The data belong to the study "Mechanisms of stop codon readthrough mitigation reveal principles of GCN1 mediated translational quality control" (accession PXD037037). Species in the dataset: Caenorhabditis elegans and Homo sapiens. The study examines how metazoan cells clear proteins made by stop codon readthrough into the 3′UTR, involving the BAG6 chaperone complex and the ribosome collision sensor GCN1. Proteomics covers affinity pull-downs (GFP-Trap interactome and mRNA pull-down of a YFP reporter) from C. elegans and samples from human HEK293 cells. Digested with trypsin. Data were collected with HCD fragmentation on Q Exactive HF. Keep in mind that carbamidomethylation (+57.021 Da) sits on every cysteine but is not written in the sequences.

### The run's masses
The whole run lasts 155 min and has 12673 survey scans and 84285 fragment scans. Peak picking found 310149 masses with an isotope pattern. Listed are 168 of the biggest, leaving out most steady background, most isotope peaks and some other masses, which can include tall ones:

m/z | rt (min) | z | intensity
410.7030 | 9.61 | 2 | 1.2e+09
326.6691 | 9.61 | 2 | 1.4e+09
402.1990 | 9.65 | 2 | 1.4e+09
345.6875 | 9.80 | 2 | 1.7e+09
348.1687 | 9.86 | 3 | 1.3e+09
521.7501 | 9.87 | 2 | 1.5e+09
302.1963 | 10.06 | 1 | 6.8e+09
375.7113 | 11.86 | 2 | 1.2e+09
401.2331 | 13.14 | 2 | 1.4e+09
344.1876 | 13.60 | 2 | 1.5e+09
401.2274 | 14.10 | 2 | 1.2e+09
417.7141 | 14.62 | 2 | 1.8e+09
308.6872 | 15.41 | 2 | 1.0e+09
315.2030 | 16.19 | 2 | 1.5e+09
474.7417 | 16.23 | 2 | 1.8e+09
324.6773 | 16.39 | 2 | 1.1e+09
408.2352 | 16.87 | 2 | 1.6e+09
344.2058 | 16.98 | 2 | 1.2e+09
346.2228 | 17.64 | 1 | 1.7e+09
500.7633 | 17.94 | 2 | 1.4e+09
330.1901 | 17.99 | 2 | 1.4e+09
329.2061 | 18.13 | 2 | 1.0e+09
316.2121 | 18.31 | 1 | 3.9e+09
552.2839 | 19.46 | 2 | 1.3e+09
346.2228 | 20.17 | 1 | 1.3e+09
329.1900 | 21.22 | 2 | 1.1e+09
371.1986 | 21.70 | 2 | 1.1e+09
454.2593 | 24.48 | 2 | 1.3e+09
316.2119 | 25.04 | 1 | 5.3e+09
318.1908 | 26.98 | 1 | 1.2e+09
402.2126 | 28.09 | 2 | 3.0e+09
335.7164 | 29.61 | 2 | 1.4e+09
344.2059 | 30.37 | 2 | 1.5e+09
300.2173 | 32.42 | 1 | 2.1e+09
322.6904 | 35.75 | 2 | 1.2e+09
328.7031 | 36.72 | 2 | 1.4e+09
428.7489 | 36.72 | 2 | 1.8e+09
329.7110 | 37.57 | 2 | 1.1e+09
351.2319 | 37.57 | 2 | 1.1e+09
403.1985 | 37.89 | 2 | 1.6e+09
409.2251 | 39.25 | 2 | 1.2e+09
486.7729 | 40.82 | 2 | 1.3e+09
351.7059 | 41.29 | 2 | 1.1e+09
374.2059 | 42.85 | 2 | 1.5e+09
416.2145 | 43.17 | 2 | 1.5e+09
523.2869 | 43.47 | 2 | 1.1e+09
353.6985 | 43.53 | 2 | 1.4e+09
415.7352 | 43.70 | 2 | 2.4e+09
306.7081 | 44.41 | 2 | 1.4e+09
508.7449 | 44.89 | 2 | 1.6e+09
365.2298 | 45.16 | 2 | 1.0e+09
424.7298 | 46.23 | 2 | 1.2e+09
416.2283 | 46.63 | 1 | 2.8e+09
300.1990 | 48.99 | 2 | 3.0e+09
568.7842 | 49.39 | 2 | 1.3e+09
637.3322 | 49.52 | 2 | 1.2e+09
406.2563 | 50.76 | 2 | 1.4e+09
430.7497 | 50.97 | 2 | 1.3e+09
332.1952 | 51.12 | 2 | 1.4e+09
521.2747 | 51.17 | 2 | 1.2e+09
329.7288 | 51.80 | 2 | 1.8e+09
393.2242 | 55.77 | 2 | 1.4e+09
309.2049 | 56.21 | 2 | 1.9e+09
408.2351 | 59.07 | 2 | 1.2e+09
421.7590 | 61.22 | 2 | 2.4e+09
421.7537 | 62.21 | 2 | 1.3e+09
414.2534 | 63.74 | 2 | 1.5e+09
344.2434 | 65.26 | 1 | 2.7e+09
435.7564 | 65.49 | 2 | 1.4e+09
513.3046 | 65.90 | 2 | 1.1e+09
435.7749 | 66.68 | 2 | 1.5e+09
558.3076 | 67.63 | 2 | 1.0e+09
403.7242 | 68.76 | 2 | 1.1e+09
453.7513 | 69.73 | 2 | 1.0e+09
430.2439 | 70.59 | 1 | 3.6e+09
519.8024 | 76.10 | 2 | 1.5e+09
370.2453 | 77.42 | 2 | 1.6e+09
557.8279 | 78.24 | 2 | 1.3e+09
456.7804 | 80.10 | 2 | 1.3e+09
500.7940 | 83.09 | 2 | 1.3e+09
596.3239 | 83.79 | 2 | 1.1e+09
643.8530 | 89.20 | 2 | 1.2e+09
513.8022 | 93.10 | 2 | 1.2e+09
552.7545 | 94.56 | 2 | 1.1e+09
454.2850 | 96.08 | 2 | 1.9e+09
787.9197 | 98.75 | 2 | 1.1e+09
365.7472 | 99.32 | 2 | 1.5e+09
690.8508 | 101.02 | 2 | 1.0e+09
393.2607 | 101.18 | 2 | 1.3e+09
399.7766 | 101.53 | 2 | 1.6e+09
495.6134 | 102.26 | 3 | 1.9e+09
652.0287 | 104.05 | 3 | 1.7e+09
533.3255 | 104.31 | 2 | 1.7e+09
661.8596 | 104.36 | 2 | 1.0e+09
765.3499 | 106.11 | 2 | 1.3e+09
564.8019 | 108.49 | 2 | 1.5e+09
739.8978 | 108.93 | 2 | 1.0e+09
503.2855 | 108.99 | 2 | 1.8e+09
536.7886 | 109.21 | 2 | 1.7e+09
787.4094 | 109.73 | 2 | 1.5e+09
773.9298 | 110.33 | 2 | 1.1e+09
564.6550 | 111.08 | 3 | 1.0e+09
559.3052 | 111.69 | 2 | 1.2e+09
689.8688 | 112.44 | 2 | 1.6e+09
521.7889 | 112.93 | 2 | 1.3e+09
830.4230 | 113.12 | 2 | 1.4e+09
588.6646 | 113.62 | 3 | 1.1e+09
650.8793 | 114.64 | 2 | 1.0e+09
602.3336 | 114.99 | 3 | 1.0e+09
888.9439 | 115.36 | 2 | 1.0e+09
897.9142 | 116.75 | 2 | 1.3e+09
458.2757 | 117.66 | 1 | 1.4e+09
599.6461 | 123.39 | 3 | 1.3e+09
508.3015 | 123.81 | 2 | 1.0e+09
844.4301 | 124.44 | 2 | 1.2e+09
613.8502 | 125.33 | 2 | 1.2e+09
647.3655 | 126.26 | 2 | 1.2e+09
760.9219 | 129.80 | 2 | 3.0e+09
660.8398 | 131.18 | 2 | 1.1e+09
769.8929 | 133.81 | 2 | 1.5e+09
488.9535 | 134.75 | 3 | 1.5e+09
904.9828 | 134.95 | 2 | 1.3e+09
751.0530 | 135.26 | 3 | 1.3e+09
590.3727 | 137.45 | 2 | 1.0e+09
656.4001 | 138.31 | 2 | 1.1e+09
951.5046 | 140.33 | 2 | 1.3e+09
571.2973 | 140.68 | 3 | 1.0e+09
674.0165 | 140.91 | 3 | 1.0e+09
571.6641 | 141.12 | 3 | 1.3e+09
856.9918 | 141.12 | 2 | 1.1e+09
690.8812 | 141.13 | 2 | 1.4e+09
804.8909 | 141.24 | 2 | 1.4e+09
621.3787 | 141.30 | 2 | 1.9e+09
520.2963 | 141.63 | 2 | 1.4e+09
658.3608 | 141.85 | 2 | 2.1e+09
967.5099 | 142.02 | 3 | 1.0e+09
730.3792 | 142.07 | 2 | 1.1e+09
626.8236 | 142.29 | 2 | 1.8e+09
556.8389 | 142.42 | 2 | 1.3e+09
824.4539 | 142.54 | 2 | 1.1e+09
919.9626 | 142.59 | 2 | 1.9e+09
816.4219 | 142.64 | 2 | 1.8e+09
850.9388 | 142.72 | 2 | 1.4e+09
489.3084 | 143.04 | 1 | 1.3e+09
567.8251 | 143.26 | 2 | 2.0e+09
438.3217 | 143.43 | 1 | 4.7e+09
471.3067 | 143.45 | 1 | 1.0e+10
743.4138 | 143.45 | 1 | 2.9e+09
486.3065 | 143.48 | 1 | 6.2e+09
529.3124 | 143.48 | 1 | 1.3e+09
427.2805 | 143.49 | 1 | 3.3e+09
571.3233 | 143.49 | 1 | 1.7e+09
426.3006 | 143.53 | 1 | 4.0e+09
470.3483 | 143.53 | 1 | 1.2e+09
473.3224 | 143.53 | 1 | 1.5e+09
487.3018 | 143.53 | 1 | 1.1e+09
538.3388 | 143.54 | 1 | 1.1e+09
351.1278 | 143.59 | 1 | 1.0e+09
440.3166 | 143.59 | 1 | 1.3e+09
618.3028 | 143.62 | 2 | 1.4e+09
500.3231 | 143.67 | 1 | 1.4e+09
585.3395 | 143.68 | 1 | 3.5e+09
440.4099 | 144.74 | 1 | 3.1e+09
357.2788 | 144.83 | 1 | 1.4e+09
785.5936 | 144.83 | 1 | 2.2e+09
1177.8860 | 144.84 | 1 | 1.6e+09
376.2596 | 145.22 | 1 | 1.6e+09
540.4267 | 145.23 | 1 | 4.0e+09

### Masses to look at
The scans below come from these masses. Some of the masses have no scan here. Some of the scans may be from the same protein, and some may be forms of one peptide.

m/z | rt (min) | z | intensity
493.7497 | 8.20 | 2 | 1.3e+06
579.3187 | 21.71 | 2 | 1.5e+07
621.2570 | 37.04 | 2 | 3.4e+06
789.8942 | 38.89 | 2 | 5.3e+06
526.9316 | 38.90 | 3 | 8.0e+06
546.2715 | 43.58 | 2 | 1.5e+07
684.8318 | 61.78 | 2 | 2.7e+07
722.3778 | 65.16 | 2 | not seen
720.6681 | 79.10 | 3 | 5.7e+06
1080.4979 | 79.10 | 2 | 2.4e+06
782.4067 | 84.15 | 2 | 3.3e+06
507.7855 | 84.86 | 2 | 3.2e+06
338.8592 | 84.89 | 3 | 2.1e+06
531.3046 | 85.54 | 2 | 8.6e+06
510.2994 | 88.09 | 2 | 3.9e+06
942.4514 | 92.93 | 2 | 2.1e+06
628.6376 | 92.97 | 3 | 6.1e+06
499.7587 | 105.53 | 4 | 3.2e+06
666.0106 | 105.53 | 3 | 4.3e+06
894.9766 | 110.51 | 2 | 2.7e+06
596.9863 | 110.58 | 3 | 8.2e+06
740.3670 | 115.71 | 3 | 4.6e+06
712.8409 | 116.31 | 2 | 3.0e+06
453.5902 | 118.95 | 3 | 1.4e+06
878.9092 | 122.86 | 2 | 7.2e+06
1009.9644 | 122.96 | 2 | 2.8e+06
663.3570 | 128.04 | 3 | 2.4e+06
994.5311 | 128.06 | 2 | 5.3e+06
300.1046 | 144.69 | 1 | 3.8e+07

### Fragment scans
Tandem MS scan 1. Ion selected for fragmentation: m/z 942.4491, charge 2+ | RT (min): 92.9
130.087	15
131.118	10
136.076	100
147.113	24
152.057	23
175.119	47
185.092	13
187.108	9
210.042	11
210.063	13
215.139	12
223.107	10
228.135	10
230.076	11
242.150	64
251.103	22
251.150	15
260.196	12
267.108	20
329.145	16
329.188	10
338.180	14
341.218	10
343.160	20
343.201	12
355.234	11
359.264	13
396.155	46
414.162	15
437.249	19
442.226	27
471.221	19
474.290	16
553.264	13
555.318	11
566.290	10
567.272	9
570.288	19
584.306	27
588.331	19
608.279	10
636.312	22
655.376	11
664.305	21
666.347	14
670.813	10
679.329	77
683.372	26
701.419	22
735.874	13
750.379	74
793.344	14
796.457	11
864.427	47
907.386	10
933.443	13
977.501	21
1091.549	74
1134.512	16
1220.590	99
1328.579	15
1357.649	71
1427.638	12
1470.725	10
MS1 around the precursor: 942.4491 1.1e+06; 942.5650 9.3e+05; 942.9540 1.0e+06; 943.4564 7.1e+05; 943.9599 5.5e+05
Assignments: 136.076 [immonium Y] | 175.119 [y1] | 185.092 [internal-PS] | 223.107 [a2] | 228.135 [internal-NL] | 251.103 [b2] | 251.150 [internal-LH] | 267.108 [internal-HE] | 338.180 [y2] | 396.155 [b3-18] | 414.162 [b3] | 437.249 [y3] | 471.221 [internal-ENLN] | 566.290 [y4] | 636.312 [a5] | 664.305 [b5] | 670.813 [y11-17(2+)] | 679.329 [y11(2+)] | 735.874 [y12(2+)] | 750.379 [y6] | 793.344 [b6] | 864.427 [y7] | 907.386 [b7] | 933.443 [prec-18(2+)] | 977.501 [y8] | 1091.549 [y9] | 1134.512 [b9] | 1220.590 [y10] | 1357.649 [y11] | 1470.725 [y12]
Best match: YSYLHENLNPSEVYR (very strong, 99%)

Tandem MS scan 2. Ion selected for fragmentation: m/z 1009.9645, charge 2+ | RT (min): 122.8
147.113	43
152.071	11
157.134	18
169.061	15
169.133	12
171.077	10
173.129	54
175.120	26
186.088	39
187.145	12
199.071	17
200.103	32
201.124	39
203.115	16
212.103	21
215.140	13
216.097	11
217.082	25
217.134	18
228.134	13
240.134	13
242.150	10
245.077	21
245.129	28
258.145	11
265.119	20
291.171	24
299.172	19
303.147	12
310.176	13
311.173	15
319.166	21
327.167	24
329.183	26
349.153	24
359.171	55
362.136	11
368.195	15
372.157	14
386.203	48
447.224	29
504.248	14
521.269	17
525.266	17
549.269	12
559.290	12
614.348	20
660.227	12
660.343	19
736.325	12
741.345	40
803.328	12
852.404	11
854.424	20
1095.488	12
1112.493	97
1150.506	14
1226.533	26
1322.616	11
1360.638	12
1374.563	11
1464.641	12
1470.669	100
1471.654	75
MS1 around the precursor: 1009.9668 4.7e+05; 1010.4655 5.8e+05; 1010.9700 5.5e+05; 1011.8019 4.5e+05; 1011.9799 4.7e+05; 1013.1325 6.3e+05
Assignments: -
Best match: no confident match

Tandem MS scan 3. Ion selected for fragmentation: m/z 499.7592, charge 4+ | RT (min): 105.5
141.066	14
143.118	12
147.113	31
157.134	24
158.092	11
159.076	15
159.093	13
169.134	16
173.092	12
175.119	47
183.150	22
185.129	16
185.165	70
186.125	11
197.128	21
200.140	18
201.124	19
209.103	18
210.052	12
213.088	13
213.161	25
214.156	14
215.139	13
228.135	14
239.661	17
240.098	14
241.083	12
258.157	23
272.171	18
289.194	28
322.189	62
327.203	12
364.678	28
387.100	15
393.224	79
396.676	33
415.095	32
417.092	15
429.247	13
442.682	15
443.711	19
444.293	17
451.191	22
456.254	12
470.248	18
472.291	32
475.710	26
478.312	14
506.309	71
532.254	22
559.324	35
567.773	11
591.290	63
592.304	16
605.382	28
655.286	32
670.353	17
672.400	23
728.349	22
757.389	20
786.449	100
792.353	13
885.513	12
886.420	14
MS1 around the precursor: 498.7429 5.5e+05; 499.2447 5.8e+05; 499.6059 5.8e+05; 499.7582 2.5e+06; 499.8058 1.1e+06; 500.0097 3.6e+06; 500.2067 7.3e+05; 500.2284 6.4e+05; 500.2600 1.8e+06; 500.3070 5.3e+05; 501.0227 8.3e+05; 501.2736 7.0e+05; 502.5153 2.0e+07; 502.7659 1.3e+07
Assignments: 157.134 [a2] | 158.092 [y1-17] | 175.119 [y1] | 185.129 [b2] | 258.157 [y2-64] | 322.189 [b3] | 364.678 [y6-64(2+)] | 393.224 [b4] | 396.676 [y6(2+)] | 443.711 [y8-64(2+)] | 451.191 [y3] | 475.710 [y8(2+)] | 478.312 [a5] | 506.309 [b5] | 532.254 [y9(2+)] | 567.773 [y10(2+)] | 591.290 [y5-64] | 605.382 [b6] | 655.286 [y5] | 728.349 [y6-64] | 792.353 [y6] | 886.420 [y8-64]
Best match: ALHALVQEALGTHGFEM[Oxidation]R (very strong, 99%)

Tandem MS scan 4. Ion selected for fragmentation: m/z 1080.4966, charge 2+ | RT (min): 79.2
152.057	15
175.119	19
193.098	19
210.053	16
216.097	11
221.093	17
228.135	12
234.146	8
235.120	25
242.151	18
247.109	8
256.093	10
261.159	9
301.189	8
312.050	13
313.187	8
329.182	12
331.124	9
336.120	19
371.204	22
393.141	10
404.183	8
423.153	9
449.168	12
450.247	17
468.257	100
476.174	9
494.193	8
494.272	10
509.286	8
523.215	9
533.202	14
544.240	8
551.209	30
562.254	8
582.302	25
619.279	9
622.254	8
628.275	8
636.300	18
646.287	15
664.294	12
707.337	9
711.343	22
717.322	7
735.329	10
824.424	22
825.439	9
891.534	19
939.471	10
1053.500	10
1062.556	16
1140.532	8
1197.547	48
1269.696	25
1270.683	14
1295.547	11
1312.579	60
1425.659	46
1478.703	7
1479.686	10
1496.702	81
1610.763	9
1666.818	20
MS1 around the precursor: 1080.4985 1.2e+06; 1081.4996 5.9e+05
Assignments: 193.098 [a2] | 216.097 [internal-SAG] | 221.093 [b2] | 234.146 [y2] | 235.120 [internal-PH] | 242.151 [internal-AGI] | 313.187 [internal-AGIA] | 329.182 [internal-SAGI] | 331.124 [internal-DSAG] | 336.120 [b3] | 371.204 [y3] | 423.153 [b4] | 450.247 [y4-18] | 468.257 [y4] | 476.174 [b5-18] | 494.193 [b5] | 523.215 [a6] | 533.202 [b6-18] | 551.209 [b6] | 562.254 [y10-17(2+)] | 582.302 [y5] | 636.300 [a7] | 646.287 [b7-18] | 664.294 [b7] | 707.337 [a8] | 711.343 [y6] | 717.322 [b8-18] | 735.329 [b8] | 824.424 [y7] | 1053.500 [y9] | 1140.532 [y10] | 1197.547 [y11] | 1295.547 [y12-17] | 1312.579 [y12] | 1425.659 [y13] | 1478.703 [y14-18] | 1479.686 [y14-17] | 1496.702 [y14] | 1666.818 [y16]
Best match: GYDSAGIAIDGSNDIENPHSK (very strong, 99%)

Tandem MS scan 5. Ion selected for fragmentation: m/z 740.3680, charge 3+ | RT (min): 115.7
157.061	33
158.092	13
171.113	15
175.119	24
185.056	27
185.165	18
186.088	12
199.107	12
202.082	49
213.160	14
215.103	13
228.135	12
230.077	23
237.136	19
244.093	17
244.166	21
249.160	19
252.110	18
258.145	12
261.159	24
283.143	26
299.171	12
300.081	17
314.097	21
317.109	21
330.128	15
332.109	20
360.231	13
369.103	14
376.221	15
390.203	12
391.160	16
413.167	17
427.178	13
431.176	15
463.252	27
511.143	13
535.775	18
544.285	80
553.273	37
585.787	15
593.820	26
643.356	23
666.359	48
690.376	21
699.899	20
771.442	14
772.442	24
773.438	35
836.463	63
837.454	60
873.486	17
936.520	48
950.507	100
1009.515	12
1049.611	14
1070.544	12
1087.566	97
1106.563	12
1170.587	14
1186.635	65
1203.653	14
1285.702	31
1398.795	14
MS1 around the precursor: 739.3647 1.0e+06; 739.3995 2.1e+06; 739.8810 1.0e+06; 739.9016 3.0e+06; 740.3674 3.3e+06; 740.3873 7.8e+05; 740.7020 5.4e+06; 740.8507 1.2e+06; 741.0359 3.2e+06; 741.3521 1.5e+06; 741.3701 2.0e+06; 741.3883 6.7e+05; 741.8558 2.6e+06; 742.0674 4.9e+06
Assignments: 158.092 [y1-17] | 171.113 [internal-GI] | 175.119 [y1] | 185.056 [b2-17] | 185.165 [internal-LV-28] | 202.082 [b2] | 213.160 [internal-LV] | 230.077 [internal-ND] | 237.136 [internal-VH] | 244.093 [internal-NE] | 252.110 [internal-HN] | 261.159 [internal-FL] | 300.081 [b3-17] | 317.109 [b3] | 360.231 [internal-FLV] | 390.203 [internal-EFL] | 391.160 [internal-NEF] | 535.775 [y9-17(2+)] | 544.285 [y9(2+)] | 553.273 [y4] | 593.820 [y10(2+)] | 643.356 [y11(2+)] | 666.359 [y5] | 699.899 [y12(2+)] | 773.438 [y13(2+)] | 836.463 [y7] | 950.507 [y8] | 1009.515 [y17(2+)] | 1070.544 [y9-17] | 1087.566 [y9] | 1186.635 [y10] | 1285.702 [y11] | 1398.795 [y12]
Best match: SNDNNEFLVVHNGIITNYR (very strong, 99%)

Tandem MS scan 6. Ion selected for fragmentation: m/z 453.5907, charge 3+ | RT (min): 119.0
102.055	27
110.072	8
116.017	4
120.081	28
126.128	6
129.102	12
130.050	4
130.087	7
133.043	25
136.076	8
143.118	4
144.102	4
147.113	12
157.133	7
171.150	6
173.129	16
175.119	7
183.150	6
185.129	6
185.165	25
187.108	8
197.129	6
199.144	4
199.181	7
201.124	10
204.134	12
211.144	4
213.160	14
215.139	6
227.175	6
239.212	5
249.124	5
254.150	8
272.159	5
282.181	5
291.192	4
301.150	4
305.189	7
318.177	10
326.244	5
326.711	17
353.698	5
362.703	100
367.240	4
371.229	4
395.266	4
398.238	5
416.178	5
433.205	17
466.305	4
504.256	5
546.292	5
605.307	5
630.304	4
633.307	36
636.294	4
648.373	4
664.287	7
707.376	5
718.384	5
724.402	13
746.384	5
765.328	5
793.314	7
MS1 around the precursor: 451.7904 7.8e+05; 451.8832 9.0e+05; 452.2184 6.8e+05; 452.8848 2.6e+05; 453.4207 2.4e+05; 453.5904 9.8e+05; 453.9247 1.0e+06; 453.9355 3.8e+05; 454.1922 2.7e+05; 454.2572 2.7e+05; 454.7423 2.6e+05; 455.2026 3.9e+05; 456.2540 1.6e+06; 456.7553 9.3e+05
Assignments: 102.055 [immonium E] | 129.102 [y1-18] | 130.087 [y1-17] | 147.113 [y1] | 185.165 [a2] | 187.108 [y2-17] | 204.134 [y2] | 213.160 [b2] | 254.150 [internal-LAS-18] | 272.159 [internal-LAS] | 301.150 [y3-17] | 318.177 [y3] | 326.244 [b3] | 416.178 [y4-17] | 433.205 [y4] | 466.305 [b5-18] | 546.292 [y5]
Best match: VILASLESLDNGK (very strong, 99%)

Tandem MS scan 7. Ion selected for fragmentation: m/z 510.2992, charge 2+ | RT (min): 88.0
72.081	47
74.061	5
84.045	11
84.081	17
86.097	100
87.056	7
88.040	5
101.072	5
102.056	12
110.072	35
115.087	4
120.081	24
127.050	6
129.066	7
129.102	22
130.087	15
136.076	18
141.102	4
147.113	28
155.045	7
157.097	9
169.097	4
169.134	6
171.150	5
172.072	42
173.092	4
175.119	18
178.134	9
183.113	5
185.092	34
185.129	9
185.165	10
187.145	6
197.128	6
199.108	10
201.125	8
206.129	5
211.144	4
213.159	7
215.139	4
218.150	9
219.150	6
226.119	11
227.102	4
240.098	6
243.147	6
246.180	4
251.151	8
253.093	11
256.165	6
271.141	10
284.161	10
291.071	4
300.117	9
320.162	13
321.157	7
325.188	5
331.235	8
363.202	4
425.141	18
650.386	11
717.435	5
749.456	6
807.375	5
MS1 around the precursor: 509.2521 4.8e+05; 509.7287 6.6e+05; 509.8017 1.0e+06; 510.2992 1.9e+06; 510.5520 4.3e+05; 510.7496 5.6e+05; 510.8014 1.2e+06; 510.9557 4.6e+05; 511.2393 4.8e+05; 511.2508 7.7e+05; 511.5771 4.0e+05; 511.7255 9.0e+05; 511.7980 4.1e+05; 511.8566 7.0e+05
Assignments: 72.081 [immonium V] | 84.081 [immonium K-17] | 86.097 [immonium L/I] | 87.056 [immonium N] | 129.102 [y1-18] | 130.087 [y1-17] | 136.076 [immonium Y] | 147.113 [y1] | 155.045 [b2-17] | 157.097 [internal-VG] | 172.072 [b2] | 185.129 [internal-LA] | 185.165 [internal-VL-28] | 201.125 [y2-17] | 213.159 [internal-VL] | 218.150 [y2] | 243.147 [a3] | 256.165 [internal-VVG] | 271.141 [b3] | 320.162 [internal-VGY] | 331.235 [y3] | 650.386 [y6] | 749.456 [y7]
Best match: GNVVGYVLAK (very strong, 99%)

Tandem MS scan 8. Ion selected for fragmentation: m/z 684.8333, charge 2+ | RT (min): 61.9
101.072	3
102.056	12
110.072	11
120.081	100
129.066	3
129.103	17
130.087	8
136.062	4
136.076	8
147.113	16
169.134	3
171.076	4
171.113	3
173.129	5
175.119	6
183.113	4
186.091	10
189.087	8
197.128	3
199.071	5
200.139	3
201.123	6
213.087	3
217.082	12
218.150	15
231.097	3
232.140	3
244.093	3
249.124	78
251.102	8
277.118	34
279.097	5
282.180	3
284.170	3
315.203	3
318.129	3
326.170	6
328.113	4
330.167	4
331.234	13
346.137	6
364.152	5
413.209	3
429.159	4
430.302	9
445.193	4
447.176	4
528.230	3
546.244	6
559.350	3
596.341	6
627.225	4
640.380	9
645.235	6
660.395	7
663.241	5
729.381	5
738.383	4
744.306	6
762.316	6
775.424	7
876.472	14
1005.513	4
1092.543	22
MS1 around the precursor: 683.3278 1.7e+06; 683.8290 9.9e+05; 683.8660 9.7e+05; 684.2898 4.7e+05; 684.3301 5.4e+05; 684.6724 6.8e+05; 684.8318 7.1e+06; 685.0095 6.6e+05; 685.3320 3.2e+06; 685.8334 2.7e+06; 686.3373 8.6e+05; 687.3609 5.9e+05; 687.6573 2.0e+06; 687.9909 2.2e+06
Assignments: 102.056 [immonium E] | 120.081 [immonium F] | 129.103 [y1-18] | 130.087 [y1-17] | 147.113 [y1] | 189.087 [internal-ES-28] | 199.071 [internal-ES-18] | 200.139 [y2-18] | 201.123 [y2-17] | 213.087 [internal-ET-18] | 217.082 [internal-ES] | 218.150 [y2] | 231.097 [internal-ET] | 249.124 [a2] | 277.118 [b2] | 318.129 [internal-SET] | 330.167 [internal-TEV] | 331.234 [y3] | 346.137 [b3-18] | 364.152 [b3] | 430.302 [y4] | 445.193 [internal-DTEV] | 447.176 [internal-ESET] | 559.350 [y5] | 660.395 [y6] | 775.424 [y7] | 876.472 [y8] | 1005.513 [y9] | 1092.543 [y10]
Best match: FESETDTEVIAK (very strong, 99%)

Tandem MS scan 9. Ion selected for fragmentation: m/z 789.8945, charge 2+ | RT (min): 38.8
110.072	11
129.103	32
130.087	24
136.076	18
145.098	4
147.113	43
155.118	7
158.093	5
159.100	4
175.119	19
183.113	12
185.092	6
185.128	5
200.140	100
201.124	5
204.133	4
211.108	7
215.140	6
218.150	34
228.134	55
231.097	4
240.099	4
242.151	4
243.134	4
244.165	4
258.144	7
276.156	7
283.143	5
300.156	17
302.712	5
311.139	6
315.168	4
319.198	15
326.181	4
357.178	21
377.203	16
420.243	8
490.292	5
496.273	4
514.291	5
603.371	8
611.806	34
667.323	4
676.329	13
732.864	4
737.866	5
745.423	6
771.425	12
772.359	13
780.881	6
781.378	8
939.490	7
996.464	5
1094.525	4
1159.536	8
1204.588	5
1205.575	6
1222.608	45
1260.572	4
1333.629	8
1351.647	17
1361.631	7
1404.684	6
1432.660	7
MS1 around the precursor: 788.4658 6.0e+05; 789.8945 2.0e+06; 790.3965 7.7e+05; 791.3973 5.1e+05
Assignments: 129.103 [y1-18] | 130.087 [y1-17] | 136.076 [immonium Y] | 147.113 [y1] | 200.140 [a2] | 201.124 [y2-17] | 211.108 [b2-17] | 215.140 [internal-IE-28] | 218.150 [y2] | 228.134 [b2] | 243.134 [internal-IE] | 319.198 [y3] | 357.178 [b3] | 420.243 [y4] | 611.806 [y11(2+)] | 667.323 [y12-18(2+)] | 676.329 [y12(2+)] | 732.864 [y13(2+)] | 780.881 [prec-18(2+)] | 781.378 [prec-17(2+)] | 939.490 [y8] | 996.464 [b9] | 1159.536 [b10] | 1204.588 [y11-18] | 1205.575 [y11-17] | 1222.608 [y11] | 1260.572 [b11] | 1333.629 [y12-18] | 1351.647 [y12] | 1361.631 [b12] | 1404.684 [a13] | 1432.660 [b13]
Best match: NIEPADREAYTTAK (very strong, 99%)

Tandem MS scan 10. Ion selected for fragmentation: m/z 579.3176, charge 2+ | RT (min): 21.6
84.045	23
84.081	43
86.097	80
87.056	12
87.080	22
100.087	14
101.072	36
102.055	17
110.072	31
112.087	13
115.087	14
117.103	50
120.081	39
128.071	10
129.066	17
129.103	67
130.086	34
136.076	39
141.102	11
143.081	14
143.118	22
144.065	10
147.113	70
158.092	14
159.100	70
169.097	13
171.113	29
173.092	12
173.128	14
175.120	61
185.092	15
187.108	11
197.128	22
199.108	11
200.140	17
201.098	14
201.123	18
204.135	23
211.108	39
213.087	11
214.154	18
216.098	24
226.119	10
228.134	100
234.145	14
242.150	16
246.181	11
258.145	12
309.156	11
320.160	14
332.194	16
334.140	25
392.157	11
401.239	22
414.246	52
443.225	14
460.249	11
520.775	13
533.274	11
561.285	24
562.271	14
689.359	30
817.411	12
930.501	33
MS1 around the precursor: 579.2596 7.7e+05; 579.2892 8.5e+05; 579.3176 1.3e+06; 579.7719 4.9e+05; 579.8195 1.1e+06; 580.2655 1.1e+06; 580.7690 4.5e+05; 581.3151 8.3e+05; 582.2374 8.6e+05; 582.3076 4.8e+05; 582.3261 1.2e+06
Assignments: 84.045 [immonium Q-17] | 84.081 [immonium K-17] | 86.097 [immonium L/I] | 101.072 [immonium Q] | 129.103 [y1-18] | 130.086 [y1-17] | 147.113 [y1] | 187.108 [y2-17] | 200.140 [a2] | 204.135 [y2] | 211.108 [b2-17] | 228.134 [b2] | 332.194 [y3] | 443.225 [y4-17] | 460.249 [y4] | 520.775 [y9-18(2+)] | 689.359 [y6] | 817.411 [y7] | 930.501 [y8]
Best match: VQLQTQQQGK (very strong, 99%)

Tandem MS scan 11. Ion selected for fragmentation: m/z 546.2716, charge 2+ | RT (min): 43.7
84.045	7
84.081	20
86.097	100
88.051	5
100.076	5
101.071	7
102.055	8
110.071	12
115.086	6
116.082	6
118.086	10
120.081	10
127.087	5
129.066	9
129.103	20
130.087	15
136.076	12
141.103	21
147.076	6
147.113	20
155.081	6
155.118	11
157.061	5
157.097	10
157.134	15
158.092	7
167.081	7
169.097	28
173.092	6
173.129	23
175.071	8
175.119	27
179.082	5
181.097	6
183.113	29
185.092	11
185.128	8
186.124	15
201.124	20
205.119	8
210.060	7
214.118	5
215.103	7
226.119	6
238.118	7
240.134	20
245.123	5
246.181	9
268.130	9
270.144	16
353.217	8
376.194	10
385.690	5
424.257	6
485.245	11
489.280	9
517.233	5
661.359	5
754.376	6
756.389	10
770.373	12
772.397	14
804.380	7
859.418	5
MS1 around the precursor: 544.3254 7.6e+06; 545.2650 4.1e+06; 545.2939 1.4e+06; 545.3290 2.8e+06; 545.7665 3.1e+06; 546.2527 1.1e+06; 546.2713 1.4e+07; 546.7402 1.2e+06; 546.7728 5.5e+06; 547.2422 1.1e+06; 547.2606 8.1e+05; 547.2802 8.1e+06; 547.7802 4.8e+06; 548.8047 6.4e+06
Assignments: 84.045 [immonium E-18] | 86.097 [immonium L/I] | 102.055 [immonium E] | 158.092 [y1-17] | 173.129 [a2] | 175.119 [y1] | 183.113 [b2-18] | 201.124 [b2] | 270.144 [b3-18] | 376.194 [y3] | 489.280 [y4] | 804.380 [y7]
Best match: SLSAEDISNR (very strong, 98%)

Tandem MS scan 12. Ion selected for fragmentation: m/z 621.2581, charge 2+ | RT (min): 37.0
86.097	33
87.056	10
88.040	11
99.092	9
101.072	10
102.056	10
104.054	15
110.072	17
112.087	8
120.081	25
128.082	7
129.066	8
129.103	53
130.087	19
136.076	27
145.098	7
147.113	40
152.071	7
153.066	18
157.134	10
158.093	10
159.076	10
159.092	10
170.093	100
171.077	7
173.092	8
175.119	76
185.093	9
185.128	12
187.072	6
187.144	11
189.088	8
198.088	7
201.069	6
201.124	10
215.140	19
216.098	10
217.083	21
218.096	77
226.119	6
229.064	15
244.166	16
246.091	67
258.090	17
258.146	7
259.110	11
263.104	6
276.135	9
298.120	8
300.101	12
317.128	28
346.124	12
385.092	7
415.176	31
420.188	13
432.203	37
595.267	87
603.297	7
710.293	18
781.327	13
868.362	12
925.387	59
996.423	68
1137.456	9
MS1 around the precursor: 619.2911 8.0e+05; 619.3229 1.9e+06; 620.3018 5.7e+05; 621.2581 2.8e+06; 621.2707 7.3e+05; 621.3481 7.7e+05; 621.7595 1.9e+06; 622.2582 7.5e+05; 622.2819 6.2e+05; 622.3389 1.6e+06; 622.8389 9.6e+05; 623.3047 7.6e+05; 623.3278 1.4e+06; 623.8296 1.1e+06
Assignments: 87.056 [a1] | 88.040 [immonium D] | 101.072 [internal-AG-28] | 104.054 [immonium M] | 112.087 [immonium R-17] | 129.066 [internal-AG] | 136.076 [immonium Y] | 158.093 [y1-17] | 159.076 [internal-SA] | 175.119 [y1] | 187.072 [internal-AD] | 198.088 [internal-AGS-18] | 216.098 [internal-AGS] | 218.096 [a2] | 229.064 [b2-17] | 246.091 [b2] | 258.090 [internal-PC] | 300.101 [b3-17] | 317.128 [b3] | 415.176 [y3-17] | 432.203 [y3] | 595.267 [y4] | 710.293 [y5] | 781.327 [y6] | 868.362 [y7] | 925.387 [y8] | 996.423 [y9]
Best match: NMAGSADYPCR (very strong, 99%)

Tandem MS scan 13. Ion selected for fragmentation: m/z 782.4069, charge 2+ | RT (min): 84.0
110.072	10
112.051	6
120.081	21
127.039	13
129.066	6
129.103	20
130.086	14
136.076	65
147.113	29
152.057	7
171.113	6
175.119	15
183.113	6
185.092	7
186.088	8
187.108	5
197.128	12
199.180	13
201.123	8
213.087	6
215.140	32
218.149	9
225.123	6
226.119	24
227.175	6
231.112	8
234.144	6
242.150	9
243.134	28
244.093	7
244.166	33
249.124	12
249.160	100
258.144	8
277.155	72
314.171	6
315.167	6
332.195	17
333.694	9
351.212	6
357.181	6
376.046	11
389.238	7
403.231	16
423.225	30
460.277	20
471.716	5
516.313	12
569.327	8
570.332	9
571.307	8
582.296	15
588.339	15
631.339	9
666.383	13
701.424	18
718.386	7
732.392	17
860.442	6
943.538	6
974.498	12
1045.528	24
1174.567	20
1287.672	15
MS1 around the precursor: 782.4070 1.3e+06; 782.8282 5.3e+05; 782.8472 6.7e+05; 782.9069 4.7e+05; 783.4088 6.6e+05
Assignments: 129.103 [y1-18] | 130.086 [y1-17] | 136.076 [immonium Y] | 147.113 [y1] | 186.088 [internal-AN] | 199.180 [internal-II-28] | 201.123 [y2-17] | 215.140 [internal-IE-28] | 218.149 [y2] | 225.123 [internal-IE-18] | 227.175 [internal-II] | 243.134 [internal-IE] | 249.160 [a2] | 277.155 [b2] | 314.171 [internal-IEA] | 315.167 [y3-17] | 332.195 [y3] | 403.231 [y4] | 516.313 [y5] | 631.339 [y6] | 732.392 [y7] | 860.442 [y8] | 974.498 [y9] | 1045.528 [y10] | 1174.567 [y11] | 1287.672 [y12]
Best match: YIIEANQTDLANAK (very strong, 99%)

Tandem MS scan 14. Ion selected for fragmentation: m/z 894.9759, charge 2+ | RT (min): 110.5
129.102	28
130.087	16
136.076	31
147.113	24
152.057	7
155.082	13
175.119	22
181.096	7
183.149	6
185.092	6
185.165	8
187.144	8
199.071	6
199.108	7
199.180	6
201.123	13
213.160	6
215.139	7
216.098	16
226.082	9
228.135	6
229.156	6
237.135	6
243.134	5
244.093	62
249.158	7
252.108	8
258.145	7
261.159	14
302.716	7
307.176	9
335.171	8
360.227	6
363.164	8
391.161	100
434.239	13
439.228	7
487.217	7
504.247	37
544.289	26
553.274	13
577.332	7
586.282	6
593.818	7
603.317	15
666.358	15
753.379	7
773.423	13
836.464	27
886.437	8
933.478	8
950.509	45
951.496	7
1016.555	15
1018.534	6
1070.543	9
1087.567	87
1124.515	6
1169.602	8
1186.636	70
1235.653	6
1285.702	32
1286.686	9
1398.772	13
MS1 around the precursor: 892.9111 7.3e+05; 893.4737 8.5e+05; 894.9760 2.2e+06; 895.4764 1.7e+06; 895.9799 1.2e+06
Relative to scan 5, the neutral mass is about 430.14 Da lighter. Recurring here: that scan's y5, y7, y8, y9, y9(2+), y10, y10(2+) and y11.
Assignments: 136.076 [immonium Y] | 175.119 [y1] | 185.165 [internal-LV-28] | 187.144 [internal-IT-28] | 213.160 [internal-LV] | 215.139 [internal-IT] | 216.098 [a2] | 226.082 [b2-18] | 237.135 [internal-VH] | 244.093 [b2] | 252.108 [internal-HN] | 261.159 [internal-FL] | 360.227 [internal-FLV] | 363.164 [a3] | 391.161 [b3] | 487.217 [b4-17] | 504.247 [b4] | 544.289 [y9(2+)] | 553.274 [y4] | 586.282 [b5-17] | 593.818 [y10(2+)] | 603.317 [b5] | 666.358 [y5] | 836.464 [y7] | 933.478 [y8-17] | 950.509 [y8] | 1070.543 [y9-17] | 1087.567 [y9] | 1169.602 [y10-17] | 1186.636 [y10] | 1285.702 [y11]
Best match: NEFLVVHNGIITNYR (very strong, 99%)

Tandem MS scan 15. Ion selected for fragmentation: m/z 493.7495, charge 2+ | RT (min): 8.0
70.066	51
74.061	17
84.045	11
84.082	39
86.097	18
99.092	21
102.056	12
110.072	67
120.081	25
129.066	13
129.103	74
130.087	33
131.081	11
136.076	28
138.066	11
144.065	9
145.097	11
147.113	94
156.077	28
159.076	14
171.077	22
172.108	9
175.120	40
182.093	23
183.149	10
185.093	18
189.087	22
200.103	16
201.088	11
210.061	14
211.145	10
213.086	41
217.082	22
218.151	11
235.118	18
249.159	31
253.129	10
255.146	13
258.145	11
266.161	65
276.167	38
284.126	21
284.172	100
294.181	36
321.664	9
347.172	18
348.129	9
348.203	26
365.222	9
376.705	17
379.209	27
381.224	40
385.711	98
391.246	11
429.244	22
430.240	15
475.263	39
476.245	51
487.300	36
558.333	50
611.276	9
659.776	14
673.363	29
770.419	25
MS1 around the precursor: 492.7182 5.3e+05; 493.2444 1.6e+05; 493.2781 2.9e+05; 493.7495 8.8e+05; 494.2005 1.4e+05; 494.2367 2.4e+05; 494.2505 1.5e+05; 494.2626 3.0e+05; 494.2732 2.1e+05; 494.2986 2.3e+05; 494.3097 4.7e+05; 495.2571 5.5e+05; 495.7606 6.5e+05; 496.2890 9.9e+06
Assignments: 70.066 [immonium P] | 74.061 [a1] | 84.082 [immonium K-17] | 129.103 [y1-18] | 130.087 [y1-17] | 147.113 [y1] | 189.087 [a2] | 217.082 [b2] | 284.126 [internal-PDA] | 376.705 [y7-18(2+)] | 385.711 [y7(2+)] | 487.300 [y4] | 558.333 [y5] | 673.363 [y6] | 770.419 [y7]
Best match: TDPDAPSRK (very strong, 99%)

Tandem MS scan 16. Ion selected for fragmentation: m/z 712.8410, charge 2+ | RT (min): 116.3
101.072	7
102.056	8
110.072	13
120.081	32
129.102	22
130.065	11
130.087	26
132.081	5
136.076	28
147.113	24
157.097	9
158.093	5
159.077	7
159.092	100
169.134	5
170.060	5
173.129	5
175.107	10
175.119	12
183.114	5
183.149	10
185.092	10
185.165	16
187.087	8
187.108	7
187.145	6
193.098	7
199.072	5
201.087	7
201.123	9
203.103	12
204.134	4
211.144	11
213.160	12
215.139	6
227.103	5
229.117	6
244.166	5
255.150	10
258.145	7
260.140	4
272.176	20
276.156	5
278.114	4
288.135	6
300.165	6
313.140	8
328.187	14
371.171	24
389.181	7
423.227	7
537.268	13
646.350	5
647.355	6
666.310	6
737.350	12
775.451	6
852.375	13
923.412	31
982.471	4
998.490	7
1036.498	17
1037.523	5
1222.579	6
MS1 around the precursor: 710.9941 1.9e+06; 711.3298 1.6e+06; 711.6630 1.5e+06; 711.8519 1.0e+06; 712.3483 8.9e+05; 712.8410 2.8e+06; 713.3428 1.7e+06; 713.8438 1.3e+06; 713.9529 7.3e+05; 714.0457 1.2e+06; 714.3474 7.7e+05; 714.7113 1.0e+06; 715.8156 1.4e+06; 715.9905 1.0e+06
Assignments: 102.056 [immonium E] | 120.081 [immonium F] | 129.102 [y1-18] | 130.087 [y1-17] | 147.113 [y1] | 159.092 [immonium W] | 175.107 [a2] | 185.092 [b2-18] | 201.087 [internal-AE] | 203.103 [b2] | 258.145 [y2-18] | 260.140 [internal-TW-28] | 276.156 [y2] | 288.135 [internal-TW] | 371.171 [b3-18] | 389.181 [b3] | 423.227 [y3] | 537.268 [y4] | 666.310 [y5] | 737.350 [y6] | 852.375 [y7] | 923.412 [y8] | 1036.498 [y9] | 1222.579 [y10]
Best match: TTWLADAENFEK (very strong, 99%)

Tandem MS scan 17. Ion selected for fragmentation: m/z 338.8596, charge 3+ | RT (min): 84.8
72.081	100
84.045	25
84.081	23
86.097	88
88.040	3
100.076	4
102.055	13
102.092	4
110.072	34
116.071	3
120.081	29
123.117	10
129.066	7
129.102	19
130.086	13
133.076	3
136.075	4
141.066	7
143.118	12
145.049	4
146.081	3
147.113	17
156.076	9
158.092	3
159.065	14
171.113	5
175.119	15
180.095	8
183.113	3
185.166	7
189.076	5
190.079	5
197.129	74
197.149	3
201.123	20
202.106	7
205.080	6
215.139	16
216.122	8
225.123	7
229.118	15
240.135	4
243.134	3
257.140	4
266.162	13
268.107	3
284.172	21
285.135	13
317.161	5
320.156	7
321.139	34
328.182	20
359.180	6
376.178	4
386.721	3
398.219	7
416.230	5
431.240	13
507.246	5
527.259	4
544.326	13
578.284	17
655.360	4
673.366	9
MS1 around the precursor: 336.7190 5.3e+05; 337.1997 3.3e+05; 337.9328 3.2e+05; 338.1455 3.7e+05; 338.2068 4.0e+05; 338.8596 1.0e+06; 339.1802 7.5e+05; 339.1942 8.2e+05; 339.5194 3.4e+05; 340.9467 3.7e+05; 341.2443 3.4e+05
Assignments: 72.081 [immonium V] | 84.045 [immonium E-18] | 84.081 [immonium K-17] | 86.097 [immonium L/I] | 102.055 [a1] | 110.072 [immonium H] | 120.081 [immonium F] | 129.102 [y1-18] | 130.086 [y1-17] | 147.113 [y1] | 201.123 [internal-VE-28] | 215.139 [a2] | 216.122 [y3(2+)] | 225.123 [b2-18] | 229.118 [internal-VE] | 243.134 [b2] | 257.140 [internal-FH-28] | 266.162 [y2-18] | 284.172 [y2] | 285.135 [internal-FH] | 328.182 [y5-18(2+)] | 386.721 [y6(2+)] | 398.219 [internal-LFH] | 431.240 [y3] | 527.259 [internal-ELFH] | 544.326 [y4] | 655.360 [y5-18] | 673.366 [y5]
Best match: ELVELFHK (very strong, 99%)

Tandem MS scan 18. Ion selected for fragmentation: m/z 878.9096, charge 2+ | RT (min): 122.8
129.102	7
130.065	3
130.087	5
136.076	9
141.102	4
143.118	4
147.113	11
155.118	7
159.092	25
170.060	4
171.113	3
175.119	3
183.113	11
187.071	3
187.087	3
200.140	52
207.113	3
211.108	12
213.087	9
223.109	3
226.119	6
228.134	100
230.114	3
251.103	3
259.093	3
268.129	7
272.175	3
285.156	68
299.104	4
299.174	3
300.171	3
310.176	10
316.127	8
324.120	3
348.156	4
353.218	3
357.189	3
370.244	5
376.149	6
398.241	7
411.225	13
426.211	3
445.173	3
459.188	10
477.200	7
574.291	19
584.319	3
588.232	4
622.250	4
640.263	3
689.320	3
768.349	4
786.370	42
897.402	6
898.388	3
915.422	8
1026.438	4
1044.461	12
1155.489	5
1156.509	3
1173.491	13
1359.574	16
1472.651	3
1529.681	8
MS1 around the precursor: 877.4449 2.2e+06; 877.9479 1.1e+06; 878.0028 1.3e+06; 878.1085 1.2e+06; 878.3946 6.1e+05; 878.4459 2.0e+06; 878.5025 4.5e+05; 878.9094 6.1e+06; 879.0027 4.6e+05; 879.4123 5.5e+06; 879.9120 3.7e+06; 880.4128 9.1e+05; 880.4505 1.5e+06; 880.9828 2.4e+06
Assignments: 129.102 [y1-18] | 130.087 [y1-17] | 136.076 [immonium Y] | 143.118 [internal-LG-28] | 147.113 [y1] | 159.092 [immonium W] | 171.113 [internal-LG] | 200.140 [a2] | 211.108 [b2-17] | 213.087 [internal-PD] | 228.134 [b2] | 259.093 [internal-EE] | 268.129 [b3-17] | 272.175 [internal-LW-28] | 285.156 [b3] | 300.171 [internal-LW] | 310.176 [y2] | 316.127 [internal-WE] | 370.244 [a4] | 376.149 [internal-PDY] | 398.241 [b4] | 411.225 [y3] | 445.173 [internal-WEE] | 477.200 [internal-PDYT] | 574.291 [y4] | 584.319 [b5] | 640.263 [internal-PDYTY] | 689.320 [y5] | 768.349 [y6-18] | 786.370 [y6] | 897.402 [y7-18] | 898.388 [y7-17] | 915.422 [y7] | 1026.438 [y8-18] | 1044.461 [y8] | 1155.489 [y9-18] | 1173.491 [y9] | 1359.574 [y10] | 1472.651 [y11] | 1529.681 [y12]
Best match: NLGLWEEEPDYTYK (very strong, 99%)

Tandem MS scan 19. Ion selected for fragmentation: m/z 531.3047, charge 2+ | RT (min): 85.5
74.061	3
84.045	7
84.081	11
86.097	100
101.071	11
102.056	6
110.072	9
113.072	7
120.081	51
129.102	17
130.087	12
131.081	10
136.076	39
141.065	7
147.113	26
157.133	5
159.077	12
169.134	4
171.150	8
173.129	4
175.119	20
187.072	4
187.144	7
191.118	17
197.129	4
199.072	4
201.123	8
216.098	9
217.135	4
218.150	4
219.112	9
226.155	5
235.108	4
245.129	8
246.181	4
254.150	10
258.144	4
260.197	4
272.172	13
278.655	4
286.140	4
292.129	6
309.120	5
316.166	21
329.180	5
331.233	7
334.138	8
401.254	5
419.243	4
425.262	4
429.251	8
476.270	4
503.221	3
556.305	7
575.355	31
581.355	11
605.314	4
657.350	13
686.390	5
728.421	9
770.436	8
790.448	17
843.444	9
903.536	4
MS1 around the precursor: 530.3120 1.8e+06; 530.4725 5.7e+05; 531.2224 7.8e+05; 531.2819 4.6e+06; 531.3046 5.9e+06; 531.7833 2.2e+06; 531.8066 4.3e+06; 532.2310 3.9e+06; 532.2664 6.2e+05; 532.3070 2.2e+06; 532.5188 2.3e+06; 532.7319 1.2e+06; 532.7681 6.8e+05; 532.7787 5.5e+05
Assignments: 74.061 [immonium T] | 84.045 [immonium Q-17] | 84.081 [immonium K-17] | 86.097 [immonium L/I] | 101.071 [immonium Q] | 120.081 [immonium F] | 129.102 [y1-18] | 130.087 [y1-17] | 131.081 [a2] | 141.065 [b2-18] | 147.113 [y1] | 159.077 [b2] | 173.129 [internal-IS-28] | 191.118 [internal-FA-28] | 201.123 [internal-IS] | 216.098 [internal-SQ] | 217.135 [internal-PF-28] | 219.112 [internal-FA] | 245.129 [internal-PF] | 254.150 [b3-18] | 260.197 [y2] | 316.166 [internal-PFA] | 329.180 [internal-ISQ] | 331.233 [y3] | 429.251 [internal-PFAI] | 575.355 [y5] | 686.390 [y6-17] | 790.448 [y7] | 903.536 [y8]
Best match: GTISQPFAIK (very strong, 99%)

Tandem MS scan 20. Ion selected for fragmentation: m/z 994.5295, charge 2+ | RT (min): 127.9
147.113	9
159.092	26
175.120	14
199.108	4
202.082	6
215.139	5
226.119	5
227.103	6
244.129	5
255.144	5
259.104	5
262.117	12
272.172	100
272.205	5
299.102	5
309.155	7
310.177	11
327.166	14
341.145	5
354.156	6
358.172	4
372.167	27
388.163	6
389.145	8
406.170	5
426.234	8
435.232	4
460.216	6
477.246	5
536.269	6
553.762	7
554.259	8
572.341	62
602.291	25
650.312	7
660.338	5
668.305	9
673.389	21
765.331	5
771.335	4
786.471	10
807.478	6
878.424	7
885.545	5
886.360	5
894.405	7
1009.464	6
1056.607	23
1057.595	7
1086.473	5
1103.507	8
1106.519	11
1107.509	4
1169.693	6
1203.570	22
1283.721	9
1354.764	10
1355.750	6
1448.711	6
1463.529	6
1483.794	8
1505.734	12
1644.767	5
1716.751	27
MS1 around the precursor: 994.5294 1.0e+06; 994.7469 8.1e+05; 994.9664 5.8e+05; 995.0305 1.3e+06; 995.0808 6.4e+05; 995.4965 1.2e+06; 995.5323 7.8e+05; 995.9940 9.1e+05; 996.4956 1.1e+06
Assignments: 147.113 [y1] | 226.119 [internal-SGV-18] | 244.129 [internal-SGV] | 259.104 [internal-NSG] | 262.117 [b2] | 309.155 [internal-PTQ-18] | 327.166 [internal-PTQ] | 358.172 [internal-NSGV] | 388.163 [b4-18] | 389.145 [b4-17] | 406.170 [b4] | 426.234 [internal-PTQV] | 572.341 [y5] | 673.389 [y6] | 786.471 [y7] | 885.545 [y8] | 1056.607 [y10] | 1086.473 [b11-17] | 1103.507 [b11] | 1169.693 [y11] | 1283.721 [y12] | 1354.764 [y13] | 1483.794 [y14]
Best match: FNSGVEANLGNVLTPTQVK (very strong, 99%)

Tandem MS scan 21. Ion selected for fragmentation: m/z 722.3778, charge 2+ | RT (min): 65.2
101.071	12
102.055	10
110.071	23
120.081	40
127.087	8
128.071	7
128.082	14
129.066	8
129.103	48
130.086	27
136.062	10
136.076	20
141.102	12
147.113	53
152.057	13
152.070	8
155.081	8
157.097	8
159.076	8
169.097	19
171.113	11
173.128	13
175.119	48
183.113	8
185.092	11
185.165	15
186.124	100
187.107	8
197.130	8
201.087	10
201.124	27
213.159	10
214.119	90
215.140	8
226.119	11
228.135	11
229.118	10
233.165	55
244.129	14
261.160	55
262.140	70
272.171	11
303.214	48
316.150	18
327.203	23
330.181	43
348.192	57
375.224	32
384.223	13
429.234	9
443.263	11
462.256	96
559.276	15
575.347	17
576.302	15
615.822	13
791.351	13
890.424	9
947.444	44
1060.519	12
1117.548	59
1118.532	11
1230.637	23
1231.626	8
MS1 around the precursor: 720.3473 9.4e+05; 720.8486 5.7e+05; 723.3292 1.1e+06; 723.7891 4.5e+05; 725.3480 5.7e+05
Assignments: 102.055 [immonium E] | 175.119 [y1] | 186.124 [a2] | 214.119 [b2] | 228.135 [internal-GLG] | 303.214 [y2] | 327.203 [b3] | 384.223 [b4] | 559.276 [y10(2+)] | 615.822 [y11(2+)] | 791.351 [y6] | 890.424 [y7] | 947.444 [y8] | 1060.519 [y9] | 1117.548 [y10] | 1230.637 [y11]
Best match: NVIGLGVEDEDKR (very strong, 99%)

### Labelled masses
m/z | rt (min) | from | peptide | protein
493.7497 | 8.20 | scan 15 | TDPDAPSRK | F40A3.3 (or a close relative)
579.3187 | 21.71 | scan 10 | VQLQTQQQGK | slc-25a10
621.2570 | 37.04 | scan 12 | NMAGSADYPCR | Transmembrane 9 superfamily member (U4PRX8)
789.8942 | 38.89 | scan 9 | NIEPADREAYTTAK | daf-31
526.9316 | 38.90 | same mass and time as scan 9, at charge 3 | NIEPADREAYTTAK | daf-31
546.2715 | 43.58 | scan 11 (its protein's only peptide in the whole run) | SLSAEDISNR | moc-3 (rests on one peptide)
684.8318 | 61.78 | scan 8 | FESETDTEVIAK | gfat-2
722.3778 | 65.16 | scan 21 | NVIGLGVEDEDKR | prp-6
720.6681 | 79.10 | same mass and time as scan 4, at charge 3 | GYDSAGIAIDGSNDIENPHSK | gfat-2
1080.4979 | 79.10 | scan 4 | GYDSAGIAIDGSNDIENPHSK | gfat-2
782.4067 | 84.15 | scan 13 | YIIEANQTDLANAK | alh-13
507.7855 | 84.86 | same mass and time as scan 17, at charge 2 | ELVELFHK | prp-6
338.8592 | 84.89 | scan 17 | ELVELFHK | prp-6
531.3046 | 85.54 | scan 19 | GTISQPFAIK | mrps-21
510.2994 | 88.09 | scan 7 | GNVVGYVLAK | daf-31
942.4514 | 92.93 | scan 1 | YSYLHENLNPSEVYR | alh-13
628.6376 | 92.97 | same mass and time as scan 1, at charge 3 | YSYLHENLNPSEVYR | alh-13
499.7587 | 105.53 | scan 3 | ALHALVQEALGTHGFEM[Oxidation]R | alh-13
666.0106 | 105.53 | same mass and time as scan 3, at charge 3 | ALHALVQEALGTHGFEM[Oxidation]R | alh-13
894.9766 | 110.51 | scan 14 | NEFLVVHNGIITNYR | gfat-2
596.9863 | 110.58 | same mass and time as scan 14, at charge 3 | NEFLVVHNGIITNYR | gfat-2
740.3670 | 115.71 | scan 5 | SNDNNEFLVVHNGIITNYR | gfat-2
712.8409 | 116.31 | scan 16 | TTWLADAENFEK | prp-6
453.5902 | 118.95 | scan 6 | VILASLESLDNGK | alh-1
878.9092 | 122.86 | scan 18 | NLGLWEEEPDYTYK | mrpl-51
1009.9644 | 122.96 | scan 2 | unlabelled | -
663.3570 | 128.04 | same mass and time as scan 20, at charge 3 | FNSGVEANLGNVLTPTQVK | F40A3.3
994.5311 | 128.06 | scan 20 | FNSGVEANLGNVLTPTQVK | F40A3.3
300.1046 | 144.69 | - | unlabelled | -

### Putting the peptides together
- Scans 1, 3 and 13: 3 peptides of Probable delta-1-pyrroline-5-carboxylate synthase (alh-13, P54889). These scans cover residues 395-408, 509-526 and 775-789 of its 802 residues.
- Scans 4, 5, 8 and 14: 4 peptides of glutamine--fructose-6-phosphate transaminase (isomerizing) (gfat-2, Q19699). These scans cover residues 34-54, 111-129 and 142-153 of its 710 residues.
- Scans 7 and 9: 2 peptides of N-alpha-acetyltransferase daf-31 (daf-31, O61219). These scans cover residues 50-59 and 159-172 of its 182 residues.
- Scans 15 and 20: 2 peptides of Phosphatidylethanolamine-binding protein homolog F40A3.3 (F40A3.3, O16264). These scans cover residues 65-83 and 103-111 of its 221 residues. 1 of the peptides could also come from a close relative.
- Scans 16, 17 and 21: 3 peptides of Pre-mRNA-processing factor 6 (prp-6, Q9GRZ2). These scans cover residues 139-146 and 554-578 of its 968 residues.